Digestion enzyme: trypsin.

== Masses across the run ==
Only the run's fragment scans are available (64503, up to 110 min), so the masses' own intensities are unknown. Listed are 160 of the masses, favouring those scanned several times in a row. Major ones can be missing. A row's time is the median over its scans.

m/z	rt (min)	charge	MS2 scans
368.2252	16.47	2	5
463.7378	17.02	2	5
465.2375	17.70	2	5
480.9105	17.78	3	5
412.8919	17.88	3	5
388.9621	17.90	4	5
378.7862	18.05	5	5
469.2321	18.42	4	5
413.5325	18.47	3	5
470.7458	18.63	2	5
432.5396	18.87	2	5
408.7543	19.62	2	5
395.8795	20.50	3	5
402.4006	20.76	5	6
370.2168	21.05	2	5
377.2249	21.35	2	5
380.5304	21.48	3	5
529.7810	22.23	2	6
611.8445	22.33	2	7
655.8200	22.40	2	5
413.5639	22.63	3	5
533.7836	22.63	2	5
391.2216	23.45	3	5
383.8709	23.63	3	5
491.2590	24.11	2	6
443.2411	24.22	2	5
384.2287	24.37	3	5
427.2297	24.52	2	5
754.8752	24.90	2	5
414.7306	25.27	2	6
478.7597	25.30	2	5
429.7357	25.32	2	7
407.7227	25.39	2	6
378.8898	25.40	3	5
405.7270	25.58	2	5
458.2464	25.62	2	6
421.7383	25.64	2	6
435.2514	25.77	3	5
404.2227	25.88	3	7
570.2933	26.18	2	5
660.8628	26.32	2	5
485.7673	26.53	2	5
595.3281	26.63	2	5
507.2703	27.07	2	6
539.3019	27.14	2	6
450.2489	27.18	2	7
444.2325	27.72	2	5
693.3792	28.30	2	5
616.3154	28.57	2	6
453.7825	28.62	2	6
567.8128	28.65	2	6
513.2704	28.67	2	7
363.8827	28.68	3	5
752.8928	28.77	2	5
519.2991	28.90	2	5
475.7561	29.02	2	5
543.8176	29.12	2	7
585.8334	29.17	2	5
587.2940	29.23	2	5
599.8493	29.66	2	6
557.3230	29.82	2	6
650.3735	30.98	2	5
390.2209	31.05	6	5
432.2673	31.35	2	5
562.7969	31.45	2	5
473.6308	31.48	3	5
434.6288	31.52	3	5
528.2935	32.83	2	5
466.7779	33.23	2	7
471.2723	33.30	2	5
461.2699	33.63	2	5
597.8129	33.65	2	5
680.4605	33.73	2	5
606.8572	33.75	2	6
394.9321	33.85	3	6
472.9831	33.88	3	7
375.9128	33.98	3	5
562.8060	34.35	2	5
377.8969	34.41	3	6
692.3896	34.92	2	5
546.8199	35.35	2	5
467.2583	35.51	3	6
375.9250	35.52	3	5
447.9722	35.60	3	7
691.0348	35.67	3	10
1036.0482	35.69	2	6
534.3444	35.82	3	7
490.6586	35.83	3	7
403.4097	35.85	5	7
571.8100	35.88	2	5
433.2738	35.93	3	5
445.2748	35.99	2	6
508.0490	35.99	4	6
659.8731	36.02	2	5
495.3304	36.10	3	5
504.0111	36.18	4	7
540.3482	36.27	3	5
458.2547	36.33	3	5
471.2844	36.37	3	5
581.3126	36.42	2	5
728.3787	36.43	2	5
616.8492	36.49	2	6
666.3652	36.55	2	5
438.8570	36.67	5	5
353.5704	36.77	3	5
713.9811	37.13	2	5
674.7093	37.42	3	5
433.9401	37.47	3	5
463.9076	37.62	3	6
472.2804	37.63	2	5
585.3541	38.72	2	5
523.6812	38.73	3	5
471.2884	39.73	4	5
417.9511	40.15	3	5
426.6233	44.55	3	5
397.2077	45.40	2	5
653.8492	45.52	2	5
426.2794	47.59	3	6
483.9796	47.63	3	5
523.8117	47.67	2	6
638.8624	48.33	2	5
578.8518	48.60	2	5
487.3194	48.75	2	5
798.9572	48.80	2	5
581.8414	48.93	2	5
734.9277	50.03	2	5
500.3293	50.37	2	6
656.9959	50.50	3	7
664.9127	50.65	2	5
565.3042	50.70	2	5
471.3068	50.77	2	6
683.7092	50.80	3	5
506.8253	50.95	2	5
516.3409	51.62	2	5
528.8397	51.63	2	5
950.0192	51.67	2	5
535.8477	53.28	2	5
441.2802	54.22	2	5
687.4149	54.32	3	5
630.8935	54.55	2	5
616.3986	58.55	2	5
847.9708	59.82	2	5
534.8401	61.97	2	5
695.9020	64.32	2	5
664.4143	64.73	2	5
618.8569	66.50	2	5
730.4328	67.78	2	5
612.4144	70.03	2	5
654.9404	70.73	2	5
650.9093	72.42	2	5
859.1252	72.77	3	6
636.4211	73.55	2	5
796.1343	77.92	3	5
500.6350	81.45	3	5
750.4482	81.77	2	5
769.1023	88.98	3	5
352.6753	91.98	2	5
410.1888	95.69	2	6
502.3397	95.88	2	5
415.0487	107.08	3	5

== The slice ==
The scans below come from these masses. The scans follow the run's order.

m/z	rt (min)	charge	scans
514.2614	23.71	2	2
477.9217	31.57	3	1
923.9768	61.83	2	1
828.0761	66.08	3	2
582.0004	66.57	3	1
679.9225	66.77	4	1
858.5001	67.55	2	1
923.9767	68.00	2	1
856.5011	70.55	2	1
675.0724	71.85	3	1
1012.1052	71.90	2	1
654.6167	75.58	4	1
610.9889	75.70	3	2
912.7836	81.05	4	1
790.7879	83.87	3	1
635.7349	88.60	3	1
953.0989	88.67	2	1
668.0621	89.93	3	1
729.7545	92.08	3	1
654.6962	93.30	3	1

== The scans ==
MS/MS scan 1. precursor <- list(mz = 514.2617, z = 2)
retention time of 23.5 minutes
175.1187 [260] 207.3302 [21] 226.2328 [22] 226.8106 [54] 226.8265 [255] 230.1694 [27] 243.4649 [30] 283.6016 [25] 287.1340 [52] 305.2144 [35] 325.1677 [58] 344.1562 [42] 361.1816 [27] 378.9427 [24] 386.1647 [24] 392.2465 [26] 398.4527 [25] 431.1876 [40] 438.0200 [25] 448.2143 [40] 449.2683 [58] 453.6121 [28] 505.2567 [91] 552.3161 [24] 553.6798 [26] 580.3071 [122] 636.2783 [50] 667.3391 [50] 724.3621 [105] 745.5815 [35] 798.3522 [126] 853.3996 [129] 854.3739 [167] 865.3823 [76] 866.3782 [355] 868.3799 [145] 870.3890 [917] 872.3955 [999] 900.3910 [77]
Assignment: (+304.21)-SGMSGER - 0.99
Identified fragments: {"y1": 175.1187, "y2-NH3": 287.1340, "tag ion": 305.2144, "y3-NH3": 344.1562, "y3": 361.1816, "b1": 392.2465, "y4-NH3": 431.1876, "y4": 448.2143, "b2": 449.2683, "p-H2O++": 505.2567, "a3": 552.3161, "b3": 580.3071, "y6": 636.2783, "b4": 667.3391, "b5": 724.3621, "b6": 853.3996}

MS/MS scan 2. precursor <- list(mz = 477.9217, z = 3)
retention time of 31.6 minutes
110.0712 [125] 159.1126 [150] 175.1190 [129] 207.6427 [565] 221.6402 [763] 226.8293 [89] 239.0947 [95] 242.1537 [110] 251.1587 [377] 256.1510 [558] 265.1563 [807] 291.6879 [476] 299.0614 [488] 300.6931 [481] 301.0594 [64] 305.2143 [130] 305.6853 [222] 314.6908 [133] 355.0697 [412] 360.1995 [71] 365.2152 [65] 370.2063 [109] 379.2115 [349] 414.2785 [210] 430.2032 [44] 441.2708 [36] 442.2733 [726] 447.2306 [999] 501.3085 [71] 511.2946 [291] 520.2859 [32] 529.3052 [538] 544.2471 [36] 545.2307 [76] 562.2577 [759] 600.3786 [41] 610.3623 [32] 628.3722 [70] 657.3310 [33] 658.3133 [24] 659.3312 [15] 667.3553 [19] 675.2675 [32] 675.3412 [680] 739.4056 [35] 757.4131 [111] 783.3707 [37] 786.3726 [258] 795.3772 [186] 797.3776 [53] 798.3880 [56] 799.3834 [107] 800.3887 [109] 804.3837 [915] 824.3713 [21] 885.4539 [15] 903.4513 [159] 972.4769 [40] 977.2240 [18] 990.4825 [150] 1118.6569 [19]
Assignment: (+304.21)-HSVELDSQGR - 0.99
Identified fragments: {"H immonium": 110.0712, "y1": 175.1190, "b1++": 221.6402, "b2-H2O++": 256.1510, "b2++": 265.1563, "tag ion": 305.2143, "b3-H2O++": 305.6853, "b3++": 314.6908, "y3": 360.1995, "b4-H2O++": 370.2063, "b4++": 379.2115, "a1": 414.2785, "y4-NH3": 430.2032, "b1": 442.2733, "y4": 447.2306, "a2": 501.3085, "b2-H2O": 511.2946, "b2": 529.3052, "y5-H2O": 544.2471, "y5-NH3": 545.2307, "y5": 562.2577, "a3": 600.3786, "b3-H2O": 610.3623, "b3": 628.3722, "y6-H2O": 657.3310, "y6-NH3": 658.3133, "y6": 675.3412, "b4-H2O": 739.4056, "b4": 757.4131, "y7-H2O": 786.3726, "y7": 804.3837, "y8": 903.4513, "y9-H2O": 972.4769, "y9": 990.4825}

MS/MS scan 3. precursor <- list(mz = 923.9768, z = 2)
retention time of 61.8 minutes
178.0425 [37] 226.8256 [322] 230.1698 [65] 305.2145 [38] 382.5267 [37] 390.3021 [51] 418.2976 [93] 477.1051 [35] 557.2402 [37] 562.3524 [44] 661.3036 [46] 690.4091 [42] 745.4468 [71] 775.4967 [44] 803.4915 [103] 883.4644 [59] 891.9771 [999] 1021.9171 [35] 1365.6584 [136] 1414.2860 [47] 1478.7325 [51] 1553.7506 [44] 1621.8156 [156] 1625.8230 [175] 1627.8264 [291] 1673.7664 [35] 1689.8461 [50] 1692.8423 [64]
Assignment: (+304.21)-LGSQIYAM(+15.99)AGMQTR - 0.50; (+304.21)-LGSQIYAMAGM(+15.99)QTR - 0.40
The doubt is over which residue is modified.
Identified fragments (first sequence): {"tag ion": 305.2145, "a1": 390.3021, "b1": 418.2976, "b3": 562.3524, "b4": 690.4091, "a5": 775.4967, "b5": 803.4915, "p-CH4SO++": 891.9771, "y13-CH4SO": 1365.6584, "b12-H2O": 1553.7506}

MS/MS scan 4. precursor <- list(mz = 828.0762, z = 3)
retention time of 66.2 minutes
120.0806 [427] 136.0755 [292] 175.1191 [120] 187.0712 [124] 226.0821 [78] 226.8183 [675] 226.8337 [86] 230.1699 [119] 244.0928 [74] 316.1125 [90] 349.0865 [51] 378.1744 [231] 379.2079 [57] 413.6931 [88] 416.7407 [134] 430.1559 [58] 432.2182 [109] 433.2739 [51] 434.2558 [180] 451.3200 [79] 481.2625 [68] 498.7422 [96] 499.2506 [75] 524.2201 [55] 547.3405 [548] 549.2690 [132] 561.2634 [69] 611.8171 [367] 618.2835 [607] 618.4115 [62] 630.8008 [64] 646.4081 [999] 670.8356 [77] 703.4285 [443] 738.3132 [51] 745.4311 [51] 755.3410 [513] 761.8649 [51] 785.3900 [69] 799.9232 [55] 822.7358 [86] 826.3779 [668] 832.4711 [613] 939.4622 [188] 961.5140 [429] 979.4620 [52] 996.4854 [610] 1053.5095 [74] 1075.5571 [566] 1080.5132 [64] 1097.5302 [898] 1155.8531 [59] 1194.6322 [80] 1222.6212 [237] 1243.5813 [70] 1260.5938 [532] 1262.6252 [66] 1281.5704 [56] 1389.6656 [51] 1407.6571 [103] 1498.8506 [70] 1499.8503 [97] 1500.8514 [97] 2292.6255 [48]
Assignment: (+304.21)-ELVGEENFYTGIAHGEQER - 0.99
Identified fragments: {"F immonium": 120.0806, "Y immonium": 136.0755, "y1": 175.1191, "internal GE": 187.0712, "internal EN-H2O": 226.0821, "internal EN": 244.0928, "internal GEE": 316.1125, "y6++": 378.1744, "internal GIAH": 379.2079, "y7++": 413.6931, "internal GEEN": 430.1559, "y3": 432.2182, "b1": 434.2558, "y9++": 498.7422, "b2": 547.3405, "y10++": 549.2690, "y4": 561.2634, "y5": 618.2835, "a3": 618.4115, "y11++": 630.8008, "b3": 646.4081, "b4": 703.4285, "y6-NH3": 738.3132, "y6": 755.3410, "y7": 826.3779, "b5": 832.4711, "y8": 939.4622, "b6": 961.5140, "y9-NH3": 979.4620, "y9": 996.4854, "b7": 1075.5571, "y10-NH3": 1080.5132, "y10": 1097.5302, "a8": 1194.6322, "b8": 1222.6212, "y11": 1260.5938, "y12": 1407.6571}

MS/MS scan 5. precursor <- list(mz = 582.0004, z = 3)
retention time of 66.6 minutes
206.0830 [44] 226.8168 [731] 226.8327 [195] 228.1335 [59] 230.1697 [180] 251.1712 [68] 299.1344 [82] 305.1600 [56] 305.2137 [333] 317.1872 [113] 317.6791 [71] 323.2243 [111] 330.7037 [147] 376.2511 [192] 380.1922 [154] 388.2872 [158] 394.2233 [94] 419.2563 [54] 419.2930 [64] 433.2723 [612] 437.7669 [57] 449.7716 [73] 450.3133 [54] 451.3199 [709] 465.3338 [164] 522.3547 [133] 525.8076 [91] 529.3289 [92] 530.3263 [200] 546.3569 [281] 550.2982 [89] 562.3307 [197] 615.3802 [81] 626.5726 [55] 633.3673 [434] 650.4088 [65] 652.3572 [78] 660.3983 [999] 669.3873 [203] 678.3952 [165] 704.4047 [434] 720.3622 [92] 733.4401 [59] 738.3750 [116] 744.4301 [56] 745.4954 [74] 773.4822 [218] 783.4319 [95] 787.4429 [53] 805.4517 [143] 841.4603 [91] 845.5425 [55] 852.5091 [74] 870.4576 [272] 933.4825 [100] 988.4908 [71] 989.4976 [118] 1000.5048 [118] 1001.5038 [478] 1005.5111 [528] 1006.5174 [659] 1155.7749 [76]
Assignment: (+304.21)-QLNLTSNW(+31.99)K(+304.21) - 0.90
Identified fragments: {"tag ion": 305.2137, "b1": 433.2723, "y1": 451.3199, "b2-NH3": 529.3289, "b2": 546.3569, "y2-NH3": 652.3572, "b3": 660.3983, "y2": 669.3873, "b4": 773.4822, "y3": 783.4319, "y4": 870.4576}

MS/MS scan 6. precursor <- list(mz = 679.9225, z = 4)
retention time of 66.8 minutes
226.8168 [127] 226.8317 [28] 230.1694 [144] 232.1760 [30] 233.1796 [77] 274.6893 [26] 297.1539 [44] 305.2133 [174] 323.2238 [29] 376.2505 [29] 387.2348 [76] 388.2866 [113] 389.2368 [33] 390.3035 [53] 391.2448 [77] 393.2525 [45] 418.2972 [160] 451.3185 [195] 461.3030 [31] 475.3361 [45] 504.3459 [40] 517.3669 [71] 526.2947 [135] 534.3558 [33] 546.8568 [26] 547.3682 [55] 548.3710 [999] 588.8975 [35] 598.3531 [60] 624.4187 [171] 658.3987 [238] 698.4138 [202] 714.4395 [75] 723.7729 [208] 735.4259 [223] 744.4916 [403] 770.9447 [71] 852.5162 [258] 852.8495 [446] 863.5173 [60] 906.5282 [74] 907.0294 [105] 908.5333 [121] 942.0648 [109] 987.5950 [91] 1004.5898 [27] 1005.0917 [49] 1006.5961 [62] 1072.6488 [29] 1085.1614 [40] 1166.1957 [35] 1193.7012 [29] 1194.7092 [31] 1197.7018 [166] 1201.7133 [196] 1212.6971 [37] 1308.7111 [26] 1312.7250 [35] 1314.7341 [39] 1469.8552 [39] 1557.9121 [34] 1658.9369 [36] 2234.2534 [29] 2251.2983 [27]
Assignment: (+304.21)-IVK(+304.21)FEEDAK(+304.21)PVPK(+304.21) - 0.99
Identified fragments: {"y2++": 274.6893, "tag ion": 305.2133, "a1": 390.3035, "b1": 418.2972, "y1": 451.3185, "b3++": 475.3361, "internal AK(+304.21)": 504.3459, "b2": 517.3669, "y2": 548.3710, "y5++": 588.8975, "y6++": 624.4187, "b9+++": 658.3987, "b11+++": 723.7729, "b7++": 735.4259, "y4": 744.4916, "b8++": 770.9447, "b11++": 1085.1614, "b7": 1469.8552}

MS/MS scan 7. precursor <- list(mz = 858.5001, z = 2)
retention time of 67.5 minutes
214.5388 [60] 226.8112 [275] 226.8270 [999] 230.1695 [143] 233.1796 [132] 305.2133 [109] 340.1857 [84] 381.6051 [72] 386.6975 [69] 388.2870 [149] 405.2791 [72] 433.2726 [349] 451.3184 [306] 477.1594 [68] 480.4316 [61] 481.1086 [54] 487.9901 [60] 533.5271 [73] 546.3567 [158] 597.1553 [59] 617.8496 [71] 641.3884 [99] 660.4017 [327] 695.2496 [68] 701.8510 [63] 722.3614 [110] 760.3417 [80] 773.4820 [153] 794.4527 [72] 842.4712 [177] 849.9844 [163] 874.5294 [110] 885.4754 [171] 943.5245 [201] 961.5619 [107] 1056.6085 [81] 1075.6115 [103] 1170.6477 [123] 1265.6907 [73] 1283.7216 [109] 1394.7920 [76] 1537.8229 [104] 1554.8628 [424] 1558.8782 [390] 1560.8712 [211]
Compared with scan 5, the neutral mass is about 27.99 Da lighter. The peaks in common include scan 5's b1, b2, b3, b4 and y1. Moved by the same mass: that scan's y2 to 641.3884, y4 to 842.4712.
Assignment: (+304.21)-QLNLTSNW(+3.99)K(+304.21) - 0.90
Identified fragments: {"tag ion": 305.2133, "a1": 405.2791, "b1": 433.2726, "y1": 451.3184, "b2": 546.3567, "y2": 641.3884, "b3": 660.4017, "b4": 773.4820, "y4": 842.4712, "p-NH3++": 849.9844, "b5": 874.5294, "y5": 943.5245, "b6": 961.5619, "y6": 1056.6085, "b7": 1075.6115, "y7": 1170.6477, "b8": 1265.6907, "y8": 1283.7216}

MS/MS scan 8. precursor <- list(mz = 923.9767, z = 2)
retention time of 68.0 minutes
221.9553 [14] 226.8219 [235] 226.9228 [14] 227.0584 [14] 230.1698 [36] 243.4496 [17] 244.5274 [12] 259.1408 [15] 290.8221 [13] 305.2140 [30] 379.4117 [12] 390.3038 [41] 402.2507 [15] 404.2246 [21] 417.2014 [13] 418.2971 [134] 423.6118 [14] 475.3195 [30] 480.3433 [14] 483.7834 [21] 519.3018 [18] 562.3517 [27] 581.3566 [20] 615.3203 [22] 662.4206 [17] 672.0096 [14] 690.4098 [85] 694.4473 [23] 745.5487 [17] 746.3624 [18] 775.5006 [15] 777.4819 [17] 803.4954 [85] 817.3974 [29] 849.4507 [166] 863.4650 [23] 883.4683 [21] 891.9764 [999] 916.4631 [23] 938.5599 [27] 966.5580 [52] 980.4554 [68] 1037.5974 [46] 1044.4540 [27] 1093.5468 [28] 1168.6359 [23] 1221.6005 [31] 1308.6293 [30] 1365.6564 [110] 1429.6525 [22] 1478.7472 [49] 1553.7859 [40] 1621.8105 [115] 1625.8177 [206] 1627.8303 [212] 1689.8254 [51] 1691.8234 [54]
Assignment: (+304.21)-LGSQIYAMAGM(+15.99)QTR - 0.90; (+304.21)-LGSQIYAM(+15.99)AGMQTR - 0.10
The doubt is over which residue is modified.
Identified fragments (first sequence): {"y2-NH3": 259.1408, "tag ion": 305.2140, "a1": 390.3038, "y3": 404.2246, "b1": 418.2971, "b2": 475.3195, "b3": 562.3517, "y6-CH4SO": 615.3203, "b4": 690.4098, "y7-CH4SO": 746.3624, "a5": 775.5006, "b5": 803.4954, "y8-CH4SO": 817.3974, "p-CH4SO++": 891.9764, "a6": 938.5599, "b6": 966.5580, "y9-CH4SO": 980.4554, "b7": 1037.5974, "y9": 1044.4540, "y10-CH4SO": 1093.5468, "b8": 1168.6359, "y11-CH4SO": 1221.6005, "y12-CH4SO": 1308.6293, "y13-CH4SO": 1365.6564, "y13": 1429.6525, "b12-H2O": 1553.7859}

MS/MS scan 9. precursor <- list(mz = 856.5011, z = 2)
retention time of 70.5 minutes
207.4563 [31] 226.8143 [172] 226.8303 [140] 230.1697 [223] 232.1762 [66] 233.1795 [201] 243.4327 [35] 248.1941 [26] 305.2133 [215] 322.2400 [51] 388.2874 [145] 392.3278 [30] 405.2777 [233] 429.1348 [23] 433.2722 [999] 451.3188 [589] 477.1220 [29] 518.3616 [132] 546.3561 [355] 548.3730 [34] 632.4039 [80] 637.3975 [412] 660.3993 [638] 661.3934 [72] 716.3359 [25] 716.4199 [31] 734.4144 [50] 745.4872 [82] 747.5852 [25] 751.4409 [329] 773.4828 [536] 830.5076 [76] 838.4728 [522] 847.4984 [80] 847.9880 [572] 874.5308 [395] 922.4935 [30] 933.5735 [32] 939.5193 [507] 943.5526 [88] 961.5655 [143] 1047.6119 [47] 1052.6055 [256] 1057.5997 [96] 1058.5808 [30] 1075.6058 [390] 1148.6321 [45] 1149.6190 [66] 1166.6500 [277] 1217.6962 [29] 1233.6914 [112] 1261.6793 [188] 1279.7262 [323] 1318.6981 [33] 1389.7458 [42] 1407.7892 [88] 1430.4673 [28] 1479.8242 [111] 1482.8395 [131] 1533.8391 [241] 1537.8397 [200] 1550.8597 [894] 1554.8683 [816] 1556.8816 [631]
Compared with scan 7, this peptide measures about 4.00 Da lighter. Shared peaks include that scan's b1, b2, b3, b4, b5, b6, b7 and y1. Shifted by that mass: that scan's b8 to 1261.6793, y2 to 637.3975, y4 to 838.4728, y5 to 939.5193, y6 to 1052.6055.
Assignment: (+304.21)-QLNLTSNWK(+304.21) - 0.99
Identified fragments: {"tag ion": 305.2133, "a1": 405.2777, "b1": 433.2722, "y1": 451.3188, "a2": 518.3616, "b2": 546.3561, "a3": 632.4039, "y2": 637.3975, "b3": 660.3993, "y3-NH3": 734.4144, "a4": 745.4872, "y3": 751.4409, "b4": 773.4828, "y4": 838.4728, "p-H2O++": 847.4984, "p-NH3++": 847.9880, "b5": 874.5308, "y5-NH3": 922.4935, "a6": 933.5735, "y5": 939.5193, "b6-H2O": 943.5526, "b6": 961.5655, "a7": 1047.6119, "y6": 1052.6055, "b7-H2O": 1057.5997, "b7-NH3": 1058.5808, "b7": 1075.6058, "y7-H2O": 1148.6321, "y7-NH3": 1149.6190, "y7": 1166.6500, "a8": 1233.6914, "b8": 1261.6793, "y8": 1279.7262}

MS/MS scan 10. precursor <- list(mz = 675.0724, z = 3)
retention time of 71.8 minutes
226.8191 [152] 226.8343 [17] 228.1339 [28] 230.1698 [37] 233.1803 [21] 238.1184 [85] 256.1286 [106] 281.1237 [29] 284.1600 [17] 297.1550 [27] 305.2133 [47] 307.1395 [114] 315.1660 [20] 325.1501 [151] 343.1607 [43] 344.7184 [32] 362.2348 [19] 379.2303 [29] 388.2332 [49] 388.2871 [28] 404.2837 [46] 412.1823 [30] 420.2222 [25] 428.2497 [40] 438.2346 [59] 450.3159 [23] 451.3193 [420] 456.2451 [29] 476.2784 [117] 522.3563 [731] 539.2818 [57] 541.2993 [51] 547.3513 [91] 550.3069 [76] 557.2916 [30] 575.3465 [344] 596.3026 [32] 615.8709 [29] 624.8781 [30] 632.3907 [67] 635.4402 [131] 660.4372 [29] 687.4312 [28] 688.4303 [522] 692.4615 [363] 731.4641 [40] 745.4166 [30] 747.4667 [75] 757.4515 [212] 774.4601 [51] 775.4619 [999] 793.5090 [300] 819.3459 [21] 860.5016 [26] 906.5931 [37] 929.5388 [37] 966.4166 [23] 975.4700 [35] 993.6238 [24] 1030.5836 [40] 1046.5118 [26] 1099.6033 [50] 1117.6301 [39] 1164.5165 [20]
Assignment: (+304.21)-GNVLSPGTSLTGIAK(+304.21) - 0.99
Identified fragments: {"internal PGT-H2O": 238.1184, "internal PGT": 256.1286, "tag ion": 305.2133, "internal SPGT": 343.1607, "b1": 362.2348, "y1": 451.3193, "internal PGTSL": 456.2451, "b2": 476.2784, "y2": 522.3563, "a3": 547.3513, "internal PGTSLT": 557.2916, "b3": 575.3465, "y10-H2O++": 615.8709, "y10++": 624.8781, "y3": 635.4402, "a4": 660.4372, "b4": 688.4303, "y4": 692.4615, "a5": 747.4667, "b5-H2O": 757.4515, "b5": 775.4619, "y5": 793.5090, "y6": 906.5931, "b7": 929.5388, "y7": 993.6238, "b8": 1030.5836, "b9-H2O": 1099.6033}

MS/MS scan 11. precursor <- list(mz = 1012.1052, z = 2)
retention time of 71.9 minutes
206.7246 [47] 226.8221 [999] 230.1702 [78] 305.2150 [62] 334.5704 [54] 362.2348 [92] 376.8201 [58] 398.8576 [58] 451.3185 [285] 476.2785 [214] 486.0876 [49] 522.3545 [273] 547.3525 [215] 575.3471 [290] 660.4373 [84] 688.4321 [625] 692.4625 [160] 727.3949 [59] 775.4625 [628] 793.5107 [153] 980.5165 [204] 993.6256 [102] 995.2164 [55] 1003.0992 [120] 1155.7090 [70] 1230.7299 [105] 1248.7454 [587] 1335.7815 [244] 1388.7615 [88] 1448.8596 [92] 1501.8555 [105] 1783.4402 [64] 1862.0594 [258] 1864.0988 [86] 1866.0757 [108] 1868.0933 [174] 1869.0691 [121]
Same neutral mass as scan 10, at another charge and at about the same time. Recurring here: that scan's b3, b4, b5, y1, y2, y4, y5 and y7.
Assignment: (+304.21)-GNVLSPGTSLTGIAK(+304.21) - 0.99
Identified fragments: {"tag ion": 305.2150, "b1": 362.2348, "y1": 451.3185, "b2": 476.2785, "y2": 522.3545, "a3": 547.3525, "b3": 575.3471, "a4": 660.4373, "b4": 688.4321, "y4": 692.4625, "b5": 775.4625, "y5": 793.5107, "y7": 993.6256, "p-H2O++": 1003.0992, "y10-H2O": 1230.7299, "y10": 1248.7454, "y11": 1335.7815, "b12": 1388.7615, "y12": 1448.8596, "b13": 1501.8555}

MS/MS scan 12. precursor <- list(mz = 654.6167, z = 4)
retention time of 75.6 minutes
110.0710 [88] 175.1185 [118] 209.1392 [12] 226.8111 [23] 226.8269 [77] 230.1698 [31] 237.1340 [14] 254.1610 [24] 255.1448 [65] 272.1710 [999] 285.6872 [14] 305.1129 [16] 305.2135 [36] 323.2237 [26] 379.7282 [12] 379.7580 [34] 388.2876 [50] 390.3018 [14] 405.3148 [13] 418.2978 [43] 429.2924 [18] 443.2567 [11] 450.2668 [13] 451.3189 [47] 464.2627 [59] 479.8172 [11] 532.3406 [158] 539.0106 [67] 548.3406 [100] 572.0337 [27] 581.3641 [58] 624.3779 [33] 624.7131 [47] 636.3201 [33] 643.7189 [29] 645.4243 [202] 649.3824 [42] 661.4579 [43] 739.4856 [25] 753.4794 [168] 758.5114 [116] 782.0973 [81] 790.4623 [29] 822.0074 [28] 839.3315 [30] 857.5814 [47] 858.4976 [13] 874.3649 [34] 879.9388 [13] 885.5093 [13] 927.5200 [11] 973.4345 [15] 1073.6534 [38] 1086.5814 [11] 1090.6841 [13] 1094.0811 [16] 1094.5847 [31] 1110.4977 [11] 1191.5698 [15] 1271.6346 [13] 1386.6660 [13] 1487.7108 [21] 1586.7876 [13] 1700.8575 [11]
Assignment: (+304.21)-LNLLVTDK(+304.21)HVEGWDDPR - 0.99
Identified fragments: {"H immonium": 110.0710, "y1": 175.1185, "internal HV-CO": 209.1392, "internal HV": 237.1340, "y2-H2O": 254.1610, "y2-NH3": 255.1448, "y2": 272.1710, "tag ion": 305.2135, "a1": 390.3018, "b1": 418.2978, "b2": 532.3406, "b9+++": 548.3406, "b10+++": 581.3641, "b11+++": 624.3779, "b11+++ isotope": 624.7131, "b3": 645.4243, "internal TDK(+304.21)": 649.3824, "b8++": 753.4794, "b4": 758.5114, "b15+++": 782.0973, "b9++": 822.0074, "b5": 857.5814, "y7": 874.3649, "y12++": 879.9388, "y8": 973.4345, "b7": 1073.6534, "y9": 1110.4977}

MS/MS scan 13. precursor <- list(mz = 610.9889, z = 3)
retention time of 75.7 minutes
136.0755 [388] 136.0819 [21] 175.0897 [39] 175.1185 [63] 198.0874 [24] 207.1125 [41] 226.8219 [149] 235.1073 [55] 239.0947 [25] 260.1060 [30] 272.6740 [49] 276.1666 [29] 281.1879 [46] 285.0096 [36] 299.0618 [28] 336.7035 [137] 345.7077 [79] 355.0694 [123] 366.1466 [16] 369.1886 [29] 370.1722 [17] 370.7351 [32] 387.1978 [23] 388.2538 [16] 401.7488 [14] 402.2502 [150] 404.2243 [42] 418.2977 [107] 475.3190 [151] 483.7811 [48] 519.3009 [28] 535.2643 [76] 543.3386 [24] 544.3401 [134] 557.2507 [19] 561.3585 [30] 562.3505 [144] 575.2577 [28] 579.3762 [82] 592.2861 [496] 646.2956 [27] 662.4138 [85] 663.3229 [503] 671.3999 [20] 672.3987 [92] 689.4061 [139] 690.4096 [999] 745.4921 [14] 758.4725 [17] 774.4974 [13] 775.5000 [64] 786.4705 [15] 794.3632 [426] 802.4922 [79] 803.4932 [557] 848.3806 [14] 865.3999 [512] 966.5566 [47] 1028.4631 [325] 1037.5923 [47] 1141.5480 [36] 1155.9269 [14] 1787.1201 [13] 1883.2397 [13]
Compared with scan 8, this peptide measures about 15.99 Da lighter. The peaks in common include scan 8's b1, b2, b3, b4, b5, b6, b7 and y3. Moved by the same mass: scan 8's y9 to 1028.4631.
Assignment: (+304.21)-LGSQIYAMAGMQTR - 0.99
Identified fragments: {"Y immonium": 136.0755, "y1": 175.1185, "internal YA-CO": 207.1125, "internal YA": 235.1073, "internal MQ": 260.1060, "y2": 276.1666, "internal YAM": 366.1466, "y3-NH3": 387.1978, "y3": 404.2243, "b1": 418.2977, "b2": 475.3190, "y4": 535.2643, "b3-H2O": 544.3401, "b3": 562.3505, "y5-NH3": 575.2577, "y5": 592.2861, "y6-NH3": 646.2956, "a4": 662.4138, "y6": 663.3229, "b4-H2O": 672.3987, "b4": 690.4096, "a5": 775.5000, "b5-NH3": 786.4705, "y7": 794.3632, "b5": 803.4932, "y8-NH3": 848.3806, "y8": 865.3999, "b6": 966.5566, "y9": 1028.4631, "b7": 1037.5923, "y10": 1141.5480}

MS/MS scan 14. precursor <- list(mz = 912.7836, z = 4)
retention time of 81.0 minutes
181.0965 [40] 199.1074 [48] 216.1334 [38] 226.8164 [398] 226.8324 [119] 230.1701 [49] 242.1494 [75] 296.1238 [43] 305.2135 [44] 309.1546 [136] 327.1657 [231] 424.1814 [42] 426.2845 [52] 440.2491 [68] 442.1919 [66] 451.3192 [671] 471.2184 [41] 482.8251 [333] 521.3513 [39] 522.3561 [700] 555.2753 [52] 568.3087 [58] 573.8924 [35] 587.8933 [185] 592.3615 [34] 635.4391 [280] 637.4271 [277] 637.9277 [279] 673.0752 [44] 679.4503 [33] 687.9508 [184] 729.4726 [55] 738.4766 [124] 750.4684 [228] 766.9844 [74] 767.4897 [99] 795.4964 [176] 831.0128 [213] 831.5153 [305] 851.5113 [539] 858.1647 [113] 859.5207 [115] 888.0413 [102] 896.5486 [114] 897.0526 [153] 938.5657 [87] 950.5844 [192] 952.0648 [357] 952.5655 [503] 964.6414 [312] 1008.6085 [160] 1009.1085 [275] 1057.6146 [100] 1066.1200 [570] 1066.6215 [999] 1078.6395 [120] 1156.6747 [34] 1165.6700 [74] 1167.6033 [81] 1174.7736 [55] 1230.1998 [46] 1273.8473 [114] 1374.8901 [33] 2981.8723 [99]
Assignment: (+304.21)-NK(+304.21)IPLVTTGGAGGQIDPTQIQVTDLAK(+304.21) - 0.99
Identified fragments: {"internal PT-H2O": 181.0965, "internal PT": 199.1074, "internal QI": 242.1494, "tag ion": 305.2135, "internal PTQ-H2O": 309.1546, "internal PTQ": 327.1657, "b2++": 426.2845, "internal PTQI": 440.2491, "internal DPTQ": 442.1919, "y1": 451.3192, "b3++": 482.8251, "y2": 522.3561, "internal PTQIQ": 568.3087, "b5++": 587.8933, "y3": 635.4391, "b6++": 637.4271, "b6++ isotope": 637.9277, "b7++": 687.9508, "b8-H2O++": 729.4726, "b8++": 738.4766, "y4": 750.4684, "b9++": 766.9844, "b9++ isotope": 767.4897, "b10++": 795.4964, "b11++": 831.0128, "b11++ isotope": 831.5153, "y5": 851.5113, "b12++": 859.5207, "b13++": 888.0413, "y6": 950.5844, "b14++": 952.0648, "b14++ isotope": 952.5655, "b3": 964.6414, "b15++": 1008.6085, "b15++ isotope": 1009.1085, "b16-NH3++": 1057.6146, "b16++": 1066.1200, "b16++ isotope": 1066.6215, "y7": 1078.6395, "b5": 1174.7736, "b6": 1273.8473, "b7": 1374.8901}

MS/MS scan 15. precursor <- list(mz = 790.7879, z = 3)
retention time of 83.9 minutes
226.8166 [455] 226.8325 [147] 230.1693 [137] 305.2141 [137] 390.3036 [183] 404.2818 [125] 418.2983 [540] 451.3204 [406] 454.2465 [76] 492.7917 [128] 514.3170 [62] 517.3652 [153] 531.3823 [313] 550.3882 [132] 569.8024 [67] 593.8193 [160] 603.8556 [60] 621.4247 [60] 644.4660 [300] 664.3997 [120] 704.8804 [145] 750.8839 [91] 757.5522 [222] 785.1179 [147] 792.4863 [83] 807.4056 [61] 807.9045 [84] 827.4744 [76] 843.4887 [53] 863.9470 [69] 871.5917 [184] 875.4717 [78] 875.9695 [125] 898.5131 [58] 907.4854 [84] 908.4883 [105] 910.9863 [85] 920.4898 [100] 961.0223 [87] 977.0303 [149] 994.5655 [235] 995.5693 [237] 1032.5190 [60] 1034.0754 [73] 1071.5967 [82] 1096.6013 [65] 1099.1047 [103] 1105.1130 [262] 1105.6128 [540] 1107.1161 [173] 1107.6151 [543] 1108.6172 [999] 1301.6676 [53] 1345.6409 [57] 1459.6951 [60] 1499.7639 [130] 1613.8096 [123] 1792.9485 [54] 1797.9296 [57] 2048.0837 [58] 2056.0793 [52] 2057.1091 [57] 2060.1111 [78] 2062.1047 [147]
Assignment: no peptide assigned

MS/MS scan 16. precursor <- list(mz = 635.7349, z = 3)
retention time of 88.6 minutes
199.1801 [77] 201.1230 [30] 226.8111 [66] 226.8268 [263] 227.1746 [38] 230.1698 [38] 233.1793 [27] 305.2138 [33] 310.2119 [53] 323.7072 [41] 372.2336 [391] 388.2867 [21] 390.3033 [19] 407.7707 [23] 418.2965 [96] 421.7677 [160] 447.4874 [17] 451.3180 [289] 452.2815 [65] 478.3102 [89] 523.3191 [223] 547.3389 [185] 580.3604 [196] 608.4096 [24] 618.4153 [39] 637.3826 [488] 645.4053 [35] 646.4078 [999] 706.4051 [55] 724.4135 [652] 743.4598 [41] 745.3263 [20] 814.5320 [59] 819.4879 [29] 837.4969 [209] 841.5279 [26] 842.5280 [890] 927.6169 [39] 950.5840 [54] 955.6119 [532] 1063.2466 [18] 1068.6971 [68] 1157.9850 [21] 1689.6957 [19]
Assignment: (+304.21)-IEVPVLIISGEK(+304.21) - 0.99
Identified fragments: {"internal LI-CO": 199.1801, "internal IS": 201.1230, "internal LI": 227.1746, "tag ion": 305.2138, "internal PVL": 310.2119, "a1": 390.3033, "b1": 418.2965, "y1": 451.3180, "b2": 547.3389, "y2": 580.3604, "a3": 618.4153, "y3": 637.3826, "b3": 646.4078, "y4-H2O": 706.4051, "y4": 724.4135, "b4": 743.4598, "a5": 814.5320, "y5-H2O": 819.4879, "y5": 837.4969, "b5": 842.5280, "a6": 927.6169, "y6": 950.5840, "b6": 955.6119, "b7": 1068.6971}

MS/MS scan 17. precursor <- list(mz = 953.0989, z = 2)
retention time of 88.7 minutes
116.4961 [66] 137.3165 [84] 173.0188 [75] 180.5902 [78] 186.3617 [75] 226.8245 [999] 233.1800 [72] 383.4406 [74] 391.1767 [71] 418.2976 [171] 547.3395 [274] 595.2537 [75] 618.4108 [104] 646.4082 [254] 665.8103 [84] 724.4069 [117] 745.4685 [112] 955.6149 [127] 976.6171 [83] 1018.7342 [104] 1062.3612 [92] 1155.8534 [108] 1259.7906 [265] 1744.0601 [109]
The same neutral mass as scan 16, at another charge and at about the same time. The peaks in common include scan 16's b1, b2, b3, b6 and y4.
Assignment: (+304.21)-IEVPVLIISGEK(+304.21) - 0.90
Identified fragments: {"b1": 418.2976, "b2": 547.3395, "a3": 618.4108, "b3": 646.4082, "y4": 724.4069, "b6": 955.6149, "y9": 1259.7906}

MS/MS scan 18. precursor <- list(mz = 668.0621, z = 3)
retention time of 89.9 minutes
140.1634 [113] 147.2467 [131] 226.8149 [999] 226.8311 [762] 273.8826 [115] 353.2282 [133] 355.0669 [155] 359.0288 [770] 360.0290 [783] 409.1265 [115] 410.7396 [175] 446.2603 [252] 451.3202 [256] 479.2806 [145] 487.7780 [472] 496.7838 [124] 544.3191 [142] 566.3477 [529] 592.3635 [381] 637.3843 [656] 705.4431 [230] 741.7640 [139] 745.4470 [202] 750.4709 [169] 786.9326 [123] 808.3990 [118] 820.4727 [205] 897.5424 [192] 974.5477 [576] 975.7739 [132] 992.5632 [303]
Assignment: (+304.21)-SSILDATIFLADK(+304.21) - 0.99
Identified fragments: {"y1": 451.3202, "b2": 479.2806, "y2": 566.3477, "b3": 592.3635, "y3": 637.3843, "b4": 705.4431, "y4": 750.4709, "b5": 820.4727, "y5": 897.5424, "b7-H2O": 974.5477, "b7": 992.5632}

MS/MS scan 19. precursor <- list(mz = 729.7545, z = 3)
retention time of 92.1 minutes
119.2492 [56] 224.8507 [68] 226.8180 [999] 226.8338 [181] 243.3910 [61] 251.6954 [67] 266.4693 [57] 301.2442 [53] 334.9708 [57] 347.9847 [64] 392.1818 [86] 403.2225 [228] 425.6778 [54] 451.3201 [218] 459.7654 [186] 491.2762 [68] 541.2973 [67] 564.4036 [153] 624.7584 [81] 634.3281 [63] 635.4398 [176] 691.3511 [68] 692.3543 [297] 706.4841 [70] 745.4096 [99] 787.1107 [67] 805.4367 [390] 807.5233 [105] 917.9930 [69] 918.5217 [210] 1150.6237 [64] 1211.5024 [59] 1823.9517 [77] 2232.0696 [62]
Assignment: (+304.21)-GESNILYDALTAAIK(+304.21) - 0.99
Identified fragments: {"internal LYD": 392.1818, "y1": 451.3201, "b2": 491.2762, "y2": 564.4036, "y3": 635.4398, "b4": 692.3543, "y4": 706.4841, "b5": 805.4367, "y5": 807.5233, "b6": 918.5217}

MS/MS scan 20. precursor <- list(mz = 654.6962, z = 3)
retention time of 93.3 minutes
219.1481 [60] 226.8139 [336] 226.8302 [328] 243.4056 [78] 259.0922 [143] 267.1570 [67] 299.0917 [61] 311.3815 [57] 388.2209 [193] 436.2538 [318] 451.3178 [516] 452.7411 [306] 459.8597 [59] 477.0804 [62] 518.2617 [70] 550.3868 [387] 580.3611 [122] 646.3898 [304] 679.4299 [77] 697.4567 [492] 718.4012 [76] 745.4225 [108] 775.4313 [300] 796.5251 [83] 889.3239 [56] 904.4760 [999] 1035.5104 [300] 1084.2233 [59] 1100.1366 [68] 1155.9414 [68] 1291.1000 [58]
Assignment: (+304.21)-MPLEEMMVFVK(+304.21) - 0.99
Identified fragments: {"internal EE": 259.0922, "b1": 436.2538, "y1": 451.3178, "y2": 550.3868, "b3": 646.3898, "y3": 697.4567, "b4": 775.4313, "y4": 796.5251, "b5": 904.4760, "b6": 1035.5104}

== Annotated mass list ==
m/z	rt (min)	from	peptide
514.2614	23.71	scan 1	(+304.21)-SGMSGER
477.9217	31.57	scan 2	(+304.21)-HSVELDSQGR
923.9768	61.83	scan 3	(+304.21)-LGSQIYAM(+15.99)AGMQTR (site uncertain)
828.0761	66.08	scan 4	(+304.21)-ELVGEENFYTGIAHGEQER
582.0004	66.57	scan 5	(+304.21)-QLNLTSNW(+31.99)K(+304.21)
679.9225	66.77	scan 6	(+304.21)-IVK(+304.21)FEEDAK(+304.21)PVPK(+304.21)
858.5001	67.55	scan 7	(+304.21)-QLNLTSNW(+3.99)K(+304.21)
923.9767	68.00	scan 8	(+304.21)-LGSQIYAMAGM(+15.99)QTR (site uncertain)
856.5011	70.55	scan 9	(+304.21)-QLNLTSNWK(+304.21)
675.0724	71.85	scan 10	(+304.21)-GNVLSPGTSLTGIAK(+304.21)
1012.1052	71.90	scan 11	(+304.21)-GNVLSPGTSLTGIAK(+304.21)
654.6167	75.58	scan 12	(+304.21)-LNLLVTDK(+304.21)HVEGWDDPR
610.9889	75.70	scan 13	(+304.21)-LGSQIYAMAGMQTR
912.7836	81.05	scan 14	(+304.21)-NK(+304.21)IPLVTTGGAGGQIDPTQIQVTDLAK(+304.21)
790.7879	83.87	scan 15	unknown
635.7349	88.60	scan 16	(+304.21)-IEVPVLIISGEK(+304.21)
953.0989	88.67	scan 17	(+304.21)-IEVPVLIISGEK(+304.21)
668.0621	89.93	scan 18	(+304.21)-SSILDATIFLADK(+304.21)
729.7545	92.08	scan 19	(+304.21)-GESNILYDALTAAIK(+304.21)
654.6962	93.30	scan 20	(+304.21)-MPLEEMMVFVK(+304.21)